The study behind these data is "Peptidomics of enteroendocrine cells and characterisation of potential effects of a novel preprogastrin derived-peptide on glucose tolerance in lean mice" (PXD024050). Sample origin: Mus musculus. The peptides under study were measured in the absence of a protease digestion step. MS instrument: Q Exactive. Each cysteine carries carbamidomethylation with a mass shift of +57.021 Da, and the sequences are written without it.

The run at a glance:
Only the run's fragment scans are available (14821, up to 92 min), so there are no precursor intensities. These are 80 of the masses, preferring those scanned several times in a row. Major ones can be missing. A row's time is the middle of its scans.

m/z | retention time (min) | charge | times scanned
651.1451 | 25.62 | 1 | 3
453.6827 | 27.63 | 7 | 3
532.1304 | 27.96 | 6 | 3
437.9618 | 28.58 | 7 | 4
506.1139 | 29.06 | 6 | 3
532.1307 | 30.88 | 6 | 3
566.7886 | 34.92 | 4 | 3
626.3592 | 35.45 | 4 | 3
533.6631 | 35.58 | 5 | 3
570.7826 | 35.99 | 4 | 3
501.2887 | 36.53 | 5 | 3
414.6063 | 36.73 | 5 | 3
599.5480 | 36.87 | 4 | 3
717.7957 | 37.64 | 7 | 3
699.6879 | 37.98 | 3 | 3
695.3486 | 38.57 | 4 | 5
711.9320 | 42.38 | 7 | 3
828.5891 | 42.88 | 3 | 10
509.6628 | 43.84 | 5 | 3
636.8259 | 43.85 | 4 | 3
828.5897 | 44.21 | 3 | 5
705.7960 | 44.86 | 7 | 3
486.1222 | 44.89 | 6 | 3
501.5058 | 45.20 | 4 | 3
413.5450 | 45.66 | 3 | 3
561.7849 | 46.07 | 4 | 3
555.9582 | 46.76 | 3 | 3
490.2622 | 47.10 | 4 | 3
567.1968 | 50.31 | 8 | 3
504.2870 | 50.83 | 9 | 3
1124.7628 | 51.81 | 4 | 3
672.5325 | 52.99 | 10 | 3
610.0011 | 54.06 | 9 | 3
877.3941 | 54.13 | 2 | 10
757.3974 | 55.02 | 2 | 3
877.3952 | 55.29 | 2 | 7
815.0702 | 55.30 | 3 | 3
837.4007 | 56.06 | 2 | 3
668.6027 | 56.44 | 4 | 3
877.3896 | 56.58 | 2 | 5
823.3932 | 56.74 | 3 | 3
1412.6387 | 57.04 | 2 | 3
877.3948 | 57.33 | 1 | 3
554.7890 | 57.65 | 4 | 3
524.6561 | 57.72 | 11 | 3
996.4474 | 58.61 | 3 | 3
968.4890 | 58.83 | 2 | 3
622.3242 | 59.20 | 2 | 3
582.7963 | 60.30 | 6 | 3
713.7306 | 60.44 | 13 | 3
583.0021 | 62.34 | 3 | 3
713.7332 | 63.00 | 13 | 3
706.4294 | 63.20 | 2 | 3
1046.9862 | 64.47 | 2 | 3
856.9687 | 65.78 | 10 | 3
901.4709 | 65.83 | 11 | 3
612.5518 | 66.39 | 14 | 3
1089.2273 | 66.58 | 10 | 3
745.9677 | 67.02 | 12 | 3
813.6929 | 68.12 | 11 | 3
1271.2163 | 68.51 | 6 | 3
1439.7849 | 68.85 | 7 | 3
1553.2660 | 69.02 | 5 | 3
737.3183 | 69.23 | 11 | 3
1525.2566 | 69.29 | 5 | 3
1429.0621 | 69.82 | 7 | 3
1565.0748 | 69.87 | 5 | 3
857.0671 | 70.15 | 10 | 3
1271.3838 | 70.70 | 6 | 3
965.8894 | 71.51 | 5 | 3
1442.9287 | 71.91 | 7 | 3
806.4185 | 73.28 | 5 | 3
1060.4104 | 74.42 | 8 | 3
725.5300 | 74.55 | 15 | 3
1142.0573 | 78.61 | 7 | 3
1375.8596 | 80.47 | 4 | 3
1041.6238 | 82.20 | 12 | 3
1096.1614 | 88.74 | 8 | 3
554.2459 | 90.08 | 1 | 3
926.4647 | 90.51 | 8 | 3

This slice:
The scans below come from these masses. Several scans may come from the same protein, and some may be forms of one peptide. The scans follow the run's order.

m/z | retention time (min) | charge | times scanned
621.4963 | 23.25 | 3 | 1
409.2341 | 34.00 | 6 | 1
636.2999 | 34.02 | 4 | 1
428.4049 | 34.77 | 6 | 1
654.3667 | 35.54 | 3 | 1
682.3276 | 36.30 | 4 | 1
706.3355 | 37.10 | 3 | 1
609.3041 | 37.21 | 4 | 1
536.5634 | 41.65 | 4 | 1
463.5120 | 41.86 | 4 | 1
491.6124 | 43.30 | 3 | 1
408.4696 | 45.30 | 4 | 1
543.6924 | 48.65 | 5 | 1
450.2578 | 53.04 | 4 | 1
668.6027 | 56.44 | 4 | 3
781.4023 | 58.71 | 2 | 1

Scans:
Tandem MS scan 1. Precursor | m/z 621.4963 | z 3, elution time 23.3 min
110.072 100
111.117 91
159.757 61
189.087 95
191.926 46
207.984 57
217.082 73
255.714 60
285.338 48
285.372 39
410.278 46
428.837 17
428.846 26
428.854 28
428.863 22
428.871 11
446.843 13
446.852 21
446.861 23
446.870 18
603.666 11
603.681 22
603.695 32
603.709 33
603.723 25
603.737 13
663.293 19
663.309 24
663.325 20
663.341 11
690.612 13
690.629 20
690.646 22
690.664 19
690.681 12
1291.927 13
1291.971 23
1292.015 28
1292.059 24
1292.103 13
Annotated peaks: none made
Proposed sequence: unidentified

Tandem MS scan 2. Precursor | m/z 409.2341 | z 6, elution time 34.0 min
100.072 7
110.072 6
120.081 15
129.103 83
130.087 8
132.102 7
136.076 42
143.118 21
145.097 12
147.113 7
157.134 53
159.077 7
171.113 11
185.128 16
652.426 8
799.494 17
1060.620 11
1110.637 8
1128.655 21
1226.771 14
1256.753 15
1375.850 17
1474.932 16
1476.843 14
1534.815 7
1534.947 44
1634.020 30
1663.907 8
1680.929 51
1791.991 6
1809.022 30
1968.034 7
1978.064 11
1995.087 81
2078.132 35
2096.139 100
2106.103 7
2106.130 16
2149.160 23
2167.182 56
Annotated peaks: 147.113 (y1 +K); 652.426 (y5); 799.494 (y6 +F); 1128.655 (y9 +NSK); 1256.753 (y10 +K); 1476.843 (y12 +GY); 1680.929 (y14 +GF); 1809.022 (y15 +K); 1995.087 (y17 +GE); 2096.139 (y18 +T); 2167.182 (y19 +A); 171.113 (b2 +VA); 129.103 (y1-H2O); 130.087 (y1-NH3); 1663.907 (y14-NH3); 1791.991 (y15-NH3); 1978.064 (y17-NH3); 2078.132 (y18-H2O); 2149.160 (y19-H2O); 143.118 (a2); 157.134 (internal AL-CO); 159.077 (internal TG); 185.128 (internal AL); 110.072 (imm(H)); 120.081 (imm(F)); 136.076 (imm(Y))
Proposed sequence: VALATGEKGFGYKNSKFHRVIK (0.99)
Source protein: Peptidyl-prolyl cis-trans isomerase B (Ppib, P24369)

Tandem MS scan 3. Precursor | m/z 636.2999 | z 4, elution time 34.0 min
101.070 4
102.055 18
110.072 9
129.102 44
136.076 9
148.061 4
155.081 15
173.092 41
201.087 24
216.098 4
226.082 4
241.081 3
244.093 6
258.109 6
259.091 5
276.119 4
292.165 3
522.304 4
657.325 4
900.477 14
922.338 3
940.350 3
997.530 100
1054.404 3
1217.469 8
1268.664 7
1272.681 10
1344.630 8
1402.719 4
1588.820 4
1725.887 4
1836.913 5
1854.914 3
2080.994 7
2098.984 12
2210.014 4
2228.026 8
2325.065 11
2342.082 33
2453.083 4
Annotated peaks: 148.061 (y1 +E); 276.119 (y2 +Q); 900.477 (y8); 997.530 (y9 +P); 1402.719 (y12 +NYK); 1588.820 (y14 +SV); 1725.887 (y15 +H); 1854.914 (y16 +E); 657.325 (y17+++ +D); 2098.984 (y18 +E); 2228.026 (y19 +E); 2342.082 (y20 +N); 201.087 (b2 +AE); 258.109 (y2-H2O); 259.091 (y2-NH3); 1836.913 (y16-H2O); 2080.994 (y18-H2O); 2210.014 (y19-H2O); 2325.065 (y20-NH3); 2453.083 (y21-H2O); 173.092 (a2); 216.098 (internal EN-CO); 226.082 (internal EN-H2O); 244.093 (internal EN); 292.165 (internal YK); 522.304 (internal PPAQK); 101.070 (imm(Q)); 102.055 (imm(E)); 110.072 (imm(H)); 136.076 (imm(Y))
Proposed sequence: AENEEDEHSVNYKPPAQKSIQE (0.99)
Source protein: Rho GDP-dissociation inhibitor 1 (Arhgdia, Q99PT1)

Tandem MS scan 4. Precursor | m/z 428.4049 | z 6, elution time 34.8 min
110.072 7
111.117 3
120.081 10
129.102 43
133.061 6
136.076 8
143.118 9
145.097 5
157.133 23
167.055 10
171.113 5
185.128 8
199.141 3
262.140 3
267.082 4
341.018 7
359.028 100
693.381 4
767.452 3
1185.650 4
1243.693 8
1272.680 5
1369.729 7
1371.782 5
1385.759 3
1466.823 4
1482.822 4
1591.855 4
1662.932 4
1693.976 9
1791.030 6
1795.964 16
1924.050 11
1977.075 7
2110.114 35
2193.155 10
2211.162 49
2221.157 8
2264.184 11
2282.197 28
Relative to scan 2, this peptide measures about 115.02 Da heavier. Shared peaks include scan 2's b2. Moved by the same mass: scan 2's y1 to 262.140 (y2 here), y5 to 767.452 (y6 here), y9 to 1243.693 (y10 here), y10 to 1371.782 (y11 here), y12 to 1591.855 (y13 here).
Annotated peaks: 262.140 (y2 +KD); 767.452 (y6); 1243.693 (y10); 1371.782 (y11 +K); 1591.855 (y13 +GY); 1795.964 (y15 +GF); 1924.050 (y16 +K); 2110.114 (y18 +GE); 2211.162 (y19 +T); 2282.197 (y20 +A); 171.113 (b2 +VA); 2193.155 (y19-H2O); 2264.184 (y20-H2O); 143.118 (a2); 157.133 (internal AL-CO); 185.128 (internal AL); 110.072 (imm(H)); 120.081 (imm(F)); 136.076 (imm(Y))
Proposed sequence: VALATGEKGFGYKNSKFHRVIKD (0.99)
Source protein: Peptidyl-prolyl cis-trans isomerase B (Ppib, P24369)

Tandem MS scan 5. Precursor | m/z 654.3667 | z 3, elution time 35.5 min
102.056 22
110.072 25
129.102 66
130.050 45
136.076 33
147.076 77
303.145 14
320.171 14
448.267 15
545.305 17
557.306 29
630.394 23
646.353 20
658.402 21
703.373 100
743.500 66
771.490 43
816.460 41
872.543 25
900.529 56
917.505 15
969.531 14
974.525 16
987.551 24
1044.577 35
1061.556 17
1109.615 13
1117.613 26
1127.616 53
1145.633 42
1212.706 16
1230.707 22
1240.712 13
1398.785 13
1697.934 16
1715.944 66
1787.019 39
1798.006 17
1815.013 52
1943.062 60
Annotated peaks: 147.076 (y1 +Q); 545.305 (y5); 646.353 (y6 +T); 703.373 (y7 +G); 816.460 (y8 +L); 917.505 (y9 +T); 974.525 (y10 +G); 1061.556 (y11 +S); 1798.006 (y17); 320.171 (b2 +YR); 448.267 (b3 +K); 658.402 (b5 +PL); 771.490 (b6 +L); 900.529 (b7 +E); 1044.577 (b9 +SG); 1145.633 (b10 +T); 1715.944 (b16); 1815.013 (b17 +V); 130.050 (y1-NH3); 303.145 (b2-NH3); 1127.616 (b10-H2O); 1240.712 (b11-H2O); 1398.785 (b13-H2O); 1697.934 (b16-H2O); 1787.019 (a17); 102.056 (imm(E)); 136.076 (imm(Y))
Proposed sequence: YRKPLLESGTLGTKGNVQ (0.99)
Source protein: Ubiquitin-like modifier-activating enzyme 1 Y (Uba1y, P31254) (or a close relative)

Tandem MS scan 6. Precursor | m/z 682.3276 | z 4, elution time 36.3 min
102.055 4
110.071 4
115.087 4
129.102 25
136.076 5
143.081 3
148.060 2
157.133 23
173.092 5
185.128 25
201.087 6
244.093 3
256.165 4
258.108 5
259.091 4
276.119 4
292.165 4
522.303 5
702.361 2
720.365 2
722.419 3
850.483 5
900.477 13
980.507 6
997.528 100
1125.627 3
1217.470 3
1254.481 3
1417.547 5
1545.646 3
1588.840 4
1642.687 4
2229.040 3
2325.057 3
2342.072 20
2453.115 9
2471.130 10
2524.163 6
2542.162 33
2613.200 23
Relative to scan 3, the neutral mass is about 184.11 Da heavier. The peaks in common include that scan's y1, y2, y8, y9, y14 and y20.
Annotated peaks: 148.060 (y1 +E); 276.119 (y2 +Q); 900.477 (y8); 997.528 (y9 +P); 1125.627 (y10 +K); 1588.840 (y14); 2342.072 (y20); 2471.130 (y21 +E); 2542.162 (y22 +A); 2613.200 (y23 +A); 185.128 (b2 +IA); 256.165 (b3 +A); 258.108 (y2-H2O); 259.091 (y2-NH3); 980.507 (y9-NH3); 2325.057 (y20-NH3); 2453.115 (y21-H2O); 2524.163 (y22-H2O); 157.133 (a2); 115.087 (internal AA-CO); 143.081 (internal AA); 173.092 (internal AE-CO); 201.087 (internal AE); 244.093 (internal EN); 292.165 (internal YK); 522.303 (internal PPAQK); 102.055 (imm(E)); 110.071 (imm(H)); 136.076 (imm(Y))
Proposed sequence: IAAENEEDEHSVNYKPPAQKSIQE (0.90)
Source protein: Rho GDP-dissociation inhibitor 1 (Arhgdia, Q99PT1)

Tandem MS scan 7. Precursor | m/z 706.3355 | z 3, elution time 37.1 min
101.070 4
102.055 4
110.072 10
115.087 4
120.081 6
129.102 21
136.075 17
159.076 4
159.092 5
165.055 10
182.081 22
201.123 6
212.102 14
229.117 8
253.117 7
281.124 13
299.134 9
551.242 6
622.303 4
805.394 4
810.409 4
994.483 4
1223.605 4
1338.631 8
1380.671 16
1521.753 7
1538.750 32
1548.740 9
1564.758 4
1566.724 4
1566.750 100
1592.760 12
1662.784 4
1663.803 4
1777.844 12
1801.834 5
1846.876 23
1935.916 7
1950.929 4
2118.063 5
Annotated peaks: 182.081 (y1 +Y); 253.117 (y2 +A); 551.242 (y5 +PNS); 229.117 (b2 +VE); 1380.671 (b13); 1566.750 (b14 +W); 1663.803 (b15 +P); 1777.844 (b16 +N); 1935.916 (b18 +SA); 1548.740 (b14-H2O); 1846.876 (b17-H2O); 201.123 (a2); 1538.750 (a14); 159.076 (internal SA); 212.102 (internal PN); 281.124 (internal PNS-H2O); 299.134 (internal PNS); 102.055 (imm(E)); 110.072 (imm(H)); 136.075 (imm(Y)); 159.092 (imm(W))
Proposed sequence: VEDTKKGVHAEEGWPNSAY (0.90)
Source protein: Carbonyl reductase [NADPH] 1 (Cbr1, P48758)

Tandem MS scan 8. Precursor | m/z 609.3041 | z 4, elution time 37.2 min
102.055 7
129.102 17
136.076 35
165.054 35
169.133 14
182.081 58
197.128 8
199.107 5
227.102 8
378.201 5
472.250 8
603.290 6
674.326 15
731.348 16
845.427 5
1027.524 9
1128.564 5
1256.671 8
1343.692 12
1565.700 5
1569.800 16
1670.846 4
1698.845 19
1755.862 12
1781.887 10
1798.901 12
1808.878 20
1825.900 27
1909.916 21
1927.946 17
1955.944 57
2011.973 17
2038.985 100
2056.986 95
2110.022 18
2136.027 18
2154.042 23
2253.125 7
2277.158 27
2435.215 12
Annotated peaks: 182.081 (y1 +Y); 378.201 (y3 +PV); 472.250 (b4); 603.290 (b5 +M); 674.326 (b6 +A); 731.348 (b7 +G); 1027.524 (b10 +PKA); 1256.671 (b12 +TK); 1569.800 (b15 +SPE); 1698.845 (b16 +E); 1755.862 (b17 +G); 1955.944 (b19 +AE); 2056.986 (b20 +T); 2154.042 (b21 +P); 2253.125 (b22 +V); 1808.878 (b18-H2O); 2038.985 (b20-H2O); 2136.027 (b21-H2O); 1670.846 (a16); 1927.946 (a19); 169.133 (internal PV-CO); 197.128 (internal PV); 199.107 (internal TP); 227.102 (internal PE); 102.055 (imm(E)); 136.076 (imm(Y))
Proposed sequence: VRTDMAGPKATKSPEEGAETPVY (0.99)
Source protein: Carbonyl reductase [NADPH] 1 (Cbr1, P48758)

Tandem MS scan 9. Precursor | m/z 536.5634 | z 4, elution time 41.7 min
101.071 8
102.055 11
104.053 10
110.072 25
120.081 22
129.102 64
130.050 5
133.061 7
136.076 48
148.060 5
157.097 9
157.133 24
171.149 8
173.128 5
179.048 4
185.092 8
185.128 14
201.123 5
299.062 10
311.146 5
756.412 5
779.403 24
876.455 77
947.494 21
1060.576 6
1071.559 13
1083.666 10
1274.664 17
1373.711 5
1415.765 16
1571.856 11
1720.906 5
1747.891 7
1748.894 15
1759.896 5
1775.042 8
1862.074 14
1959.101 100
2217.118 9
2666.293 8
Annotated peaks: 779.403 (y6); 876.455 (y7 +P); 947.494 (y8 +A); 1060.576 (y9 +I); 1959.101 (y17); 185.128 (b2 +LA); 1083.666 (b10); 157.133 (a2); 157.097 (internal PS-CO); 185.092 (internal PS); 102.055 (imm(E)); 104.053 (imm(M)); 136.076 (imm(Y))
Proposed sequence: LAPSTMKIKIIAPPERKYS (0.90)
Source protein: Actin, cytoplasmic 1 (Actb, P60710) (or a close relative)

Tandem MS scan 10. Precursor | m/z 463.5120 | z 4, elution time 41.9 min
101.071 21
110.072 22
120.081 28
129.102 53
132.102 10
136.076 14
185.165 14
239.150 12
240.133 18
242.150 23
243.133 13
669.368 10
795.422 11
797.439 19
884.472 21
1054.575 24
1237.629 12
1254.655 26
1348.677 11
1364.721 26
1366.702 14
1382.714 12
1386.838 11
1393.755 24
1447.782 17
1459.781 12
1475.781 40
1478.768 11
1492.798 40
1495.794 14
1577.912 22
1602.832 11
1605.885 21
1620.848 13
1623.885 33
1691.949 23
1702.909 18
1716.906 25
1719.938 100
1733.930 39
Annotated peaks: 132.102 (y1 +L); 884.472 (y7); 1254.655 (y11); 1382.714 (y12 +Q); 1495.794 (y13 +L); 1623.885 (y14 +K); 1054.575 (b10); 1719.938 (b15); 242.150 (y2-H2O); 243.133 (y2-NH3); 1237.629 (y11-NH3); 1478.768 (y13-NH3); 1605.885 (y14-H2O); 1733.930 (y15-H2O); 1702.909 (b15-NH3); 101.071 (imm(Q)); 110.072 (imm(H)); 120.081 (imm(F))
Proposed sequence: VQKLQAEGLSPRFHQL (0.99)
Source protein: Carbonyl reductase [NADPH] 1 (Cbr1, P48758)

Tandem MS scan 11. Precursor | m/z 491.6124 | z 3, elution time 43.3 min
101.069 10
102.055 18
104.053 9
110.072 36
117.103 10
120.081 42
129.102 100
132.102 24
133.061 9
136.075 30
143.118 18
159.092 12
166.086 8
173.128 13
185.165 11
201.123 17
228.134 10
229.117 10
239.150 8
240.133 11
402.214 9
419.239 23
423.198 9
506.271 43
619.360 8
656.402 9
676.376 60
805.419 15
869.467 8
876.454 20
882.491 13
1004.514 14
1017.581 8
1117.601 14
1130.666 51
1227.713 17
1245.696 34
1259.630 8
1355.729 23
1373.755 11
Compared with scan 10, this peptide measures about 378.20 Da lighter. Shifted by that mass: scan 10's y7 to 506.271 (y4 here), y11 to 876.454 (y8 here), y12 to 1004.514 (y9 here), y13 to 1117.601 (y10 here), y14 to 1245.696 (y11 here).
Annotated peaks: 166.086 (y1 +F); 419.239 (y3 +PR); 506.271 (y4 +S); 619.360 (y5 +L); 676.376 (y6 +G); 805.419 (y7 +E); 876.454 (y8 +A); 1004.514 (y9 +Q); 1117.601 (y10 +L); 1245.696 (y11 +K); 1373.755 (y12 +Q); 228.134 (b2 +VQ); 402.214 (y3-NH3); 1355.729 (y12-H2O); 173.128 (internal LS-CO); 201.123 (internal LS); 102.055 (imm(E)); 120.081 (imm(F))
Proposed sequence: VQKLQAEGLSPRF (0.99)
Source protein: Carbonyl reductase [NADPH] 1 (Cbr1, P48758)

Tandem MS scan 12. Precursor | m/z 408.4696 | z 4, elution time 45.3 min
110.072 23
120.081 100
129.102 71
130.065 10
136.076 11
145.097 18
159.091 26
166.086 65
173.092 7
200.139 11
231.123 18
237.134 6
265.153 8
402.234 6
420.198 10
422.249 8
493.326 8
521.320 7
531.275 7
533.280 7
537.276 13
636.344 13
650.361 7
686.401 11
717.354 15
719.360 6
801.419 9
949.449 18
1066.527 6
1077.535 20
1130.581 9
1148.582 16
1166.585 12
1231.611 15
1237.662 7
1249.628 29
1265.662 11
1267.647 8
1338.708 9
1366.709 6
Annotated peaks: 166.086 (y1 +F); 265.153 (y2 +V); 686.401 (y6); 801.419 (y7 +D); 173.092 (b2 +TA); 402.234 (b4 +KT); 531.275 (b5 +E); 717.354 (b6 +W); 1130.581 (b10); 1267.647 (b11 +H); 1366.709 (b12 +V); 1249.628 (b11-H2O); 145.097 (a2); 1338.708 (a12); 200.139 (internal AK); 237.134 (internal HV); 422.249 (internal GKHV); 110.072 (imm(H)); 120.081 (imm(F)); 159.091 (imm(W))
Proposed sequence: TAKTEWLDGKHVVF (0.99)
Source protein: Peptidyl-prolyl cis-trans isomerase A (Ppia, P17742)

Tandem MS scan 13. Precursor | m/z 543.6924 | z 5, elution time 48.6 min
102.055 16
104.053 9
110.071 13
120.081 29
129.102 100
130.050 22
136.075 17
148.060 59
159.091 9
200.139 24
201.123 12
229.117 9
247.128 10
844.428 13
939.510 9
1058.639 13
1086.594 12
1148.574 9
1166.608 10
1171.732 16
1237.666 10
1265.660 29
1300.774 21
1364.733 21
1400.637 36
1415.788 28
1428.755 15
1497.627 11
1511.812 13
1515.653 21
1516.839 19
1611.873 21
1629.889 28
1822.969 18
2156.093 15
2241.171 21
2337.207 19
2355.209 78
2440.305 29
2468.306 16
Annotated peaks: 148.060 (y1 +E); 247.128 (y2 +V); 200.139 (b2 +AK); 844.428 (b7); 1166.608 (b10 +GKH); 1265.660 (b11 +V); 1364.733 (b12 +V); 1511.812 (b13 +F); 2241.171 (b20); 2355.209 (b21 +N); 2468.306 (b22 +I); 130.050 (y1-H2O); 229.117 (y2-H2O); 1148.574 (b10-H2O); 2337.207 (b21-H2O); 1237.666 (a11); 2440.305 (a22); 102.055 (imm(E)); 104.053 (imm(M)); 110.071 (imm(H)); 120.081 (imm(F)); 159.091 (imm(W))
Proposed sequence: AKTEWLDGKHVVFGKVKEGMNIVE (0.90)
Source protein: Peptidyl-prolyl cis-trans isomerase A (Ppia, P17742)

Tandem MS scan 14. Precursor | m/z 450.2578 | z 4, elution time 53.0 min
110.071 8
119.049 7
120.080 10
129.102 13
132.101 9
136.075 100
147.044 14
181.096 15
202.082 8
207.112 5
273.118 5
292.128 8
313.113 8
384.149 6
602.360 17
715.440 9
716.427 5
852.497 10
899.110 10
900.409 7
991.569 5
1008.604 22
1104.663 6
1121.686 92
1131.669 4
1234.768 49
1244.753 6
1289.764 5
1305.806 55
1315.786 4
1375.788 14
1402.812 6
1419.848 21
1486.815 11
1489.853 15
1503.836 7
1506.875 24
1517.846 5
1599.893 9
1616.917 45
Annotated peaks: 132.101 (y1 +L); 602.360 (y6); 715.440 (y7 +L); 852.497 (y8 +H); 1008.604 (y9 +R); 1121.686 (y10 +L); 1234.768 (y11 +I); 1305.806 (y12 +A); 1419.848 (y13 +N); 1506.875 (y14 +S); 292.128 (b2 +YQ); 991.569 (y9-NH3); 1104.663 (y10-NH3); 1402.812 (y13-NH3); 1489.853 (y14-NH3); 1616.917 (y15-H2O); 202.082 (internal SN); 273.118 (internal SNA); 110.071 (imm(H)); 136.075 (imm(Y))
Proposed sequence: YQSNAILRHLGRSLGL (0.99)
Source protein: Glutathione S-transferase P 2 (Gstp2, P46425) (or a close relative)

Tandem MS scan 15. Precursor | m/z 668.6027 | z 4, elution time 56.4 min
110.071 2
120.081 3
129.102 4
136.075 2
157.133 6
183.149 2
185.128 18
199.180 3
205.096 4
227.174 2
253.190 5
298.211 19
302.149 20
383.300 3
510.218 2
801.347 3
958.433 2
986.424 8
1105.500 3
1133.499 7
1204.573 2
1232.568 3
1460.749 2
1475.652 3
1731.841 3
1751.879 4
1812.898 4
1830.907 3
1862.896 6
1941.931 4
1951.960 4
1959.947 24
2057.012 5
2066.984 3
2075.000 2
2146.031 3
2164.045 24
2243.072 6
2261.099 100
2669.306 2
Annotated peaks: 205.096 (y1 +W); 302.149 (y2 +P); 1460.749 (y12); 1751.879 (y15 +GPH); 1951.960 (y17 +AE); 2066.984 (y18 +D); 2164.045 (y19 +P); 2261.099 (y20 +P); 185.128 (b2 +LA); 298.211 (b3 +L); 1862.896 (y16-H2O); 2146.031 (y19-H2O); 2243.072 (y20-H2O); 157.133 (a2); 199.180 (internal LL-CO); 227.174 (internal LL); 510.218 (internal PPDAE); 110.071 (imm(H)); 120.081 (imm(F))
Proposed sequence: LALLPPDAEGPHGQFVQDKKVEPW (0.90)
Source protein: Carbonyl reductase [NADPH] 1 (Cbr1, P48758)

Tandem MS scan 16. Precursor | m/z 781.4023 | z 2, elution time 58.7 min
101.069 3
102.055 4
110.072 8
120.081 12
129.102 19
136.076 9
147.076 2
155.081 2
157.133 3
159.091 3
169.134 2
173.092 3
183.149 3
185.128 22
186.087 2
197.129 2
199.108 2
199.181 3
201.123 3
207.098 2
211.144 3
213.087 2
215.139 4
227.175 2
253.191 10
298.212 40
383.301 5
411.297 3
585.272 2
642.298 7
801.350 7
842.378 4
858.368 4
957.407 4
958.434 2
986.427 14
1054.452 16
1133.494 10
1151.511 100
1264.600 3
Against scan 15, this peptide measures about 1109.59 Da lighter. The peaks in common include that scan's b2 and b3. Shifted by that mass: that scan's y15 to 642.298 (y6 here), y17 to 842.378 (y8 here), y18 to 957.407 (y9 here), y19 to 1054.452 (y10 here), y20 to 1151.511 (y11 here).
Annotated peaks: 585.272 (y5); 642.298 (y6 +G); 842.378 (y8 +AE); 957.407 (y9 +D); 1054.452 (y10 +P); 1151.511 (y11 +P); 1264.600 (y12 +L); 185.128 (b2 +LA); 298.212 (b3 +L); 411.297 (b4 +L); 1133.494 (y11-H2O); 157.133 (a2); 383.301 (a4); 155.081 (internal GP); 183.149 (internal LP-CO); 186.087 (internal GQ); 199.181 (internal LL-CO); 211.144 (internal LP); 213.087 (internal PD); 227.175 (internal LL); 102.055 (imm(E)); 110.072 (imm(H)); 120.081 (imm(F))
Proposed sequence: LALLPPDAEGPHGQF (0.99)
Source protein: Carbonyl reductase [NADPH] 1 (Cbr1, P48758)

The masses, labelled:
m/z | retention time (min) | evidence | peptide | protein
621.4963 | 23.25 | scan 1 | unlabelled | -
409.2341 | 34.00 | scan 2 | VALATGEKGFGYKNSKFHRVIK | Ppib
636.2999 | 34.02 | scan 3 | AENEEDEHSVNYKPPAQKSIQE | Arhgdia
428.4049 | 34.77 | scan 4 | VALATGEKGFGYKNSKFHRVIKD | Ppib
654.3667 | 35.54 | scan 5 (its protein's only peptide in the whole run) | YRKPLLESGTLGTKGNVQ | Uba1y (or a close relative) (rests on one peptide)
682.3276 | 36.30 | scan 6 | IAAENEEDEHSVNYKPPAQKSIQE | Arhgdia
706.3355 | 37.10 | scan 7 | VEDTKKGVHAEEGWPNSAY | Cbr1
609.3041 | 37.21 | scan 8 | VRTDMAGPKATKSPEEGAETPVY | Cbr1
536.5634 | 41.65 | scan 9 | LAPSTMKIKIIAPPERKYS | Actb (or a close relative)
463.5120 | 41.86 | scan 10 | VQKLQAEGLSPRFHQL | Cbr1
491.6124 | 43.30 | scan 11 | VQKLQAEGLSPRF | Cbr1
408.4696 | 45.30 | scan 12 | TAKTEWLDGKHVVF | Ppia
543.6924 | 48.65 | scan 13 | AKTEWLDGKHVVFGKVKEGMNIVE | Ppia
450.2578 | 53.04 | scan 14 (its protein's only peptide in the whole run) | YQSNAILRHLGRSLGL | Gstp2 (or a close relative) (rests on one peptide)
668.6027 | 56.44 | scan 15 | LALLPPDAEGPHGQFVQDKKVEPW | Cbr1
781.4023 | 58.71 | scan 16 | LALLPPDAEGPHGQF | Cbr1

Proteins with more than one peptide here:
- Scans 2 and 4: 2 peptides of Peptidyl-prolyl cis-trans isomerase B (Ppib, P24369). These scans cover residues 77-99 of its 216 residues.
- Scans 3 and 6: 2 peptides of Rho GDP-dissociation inhibitor 1 (Arhgdia, Q99PT1). These scans cover residues 14-37 of its 204 residues.
- Scans 7, 8, 10, 11, 15 and 16: 6 peptides of Carbonyl reductase [NADPH] 1 (Cbr1, P48758). These scans cover residues 47-62, 176-194 and 231-277 of its 277 residues.
- Scans 12 and 13: 2 peptides of Peptidyl-prolyl cis-trans isomerase A (Ppia, P17742). These scans cover residues 116-140 of its 164 residues.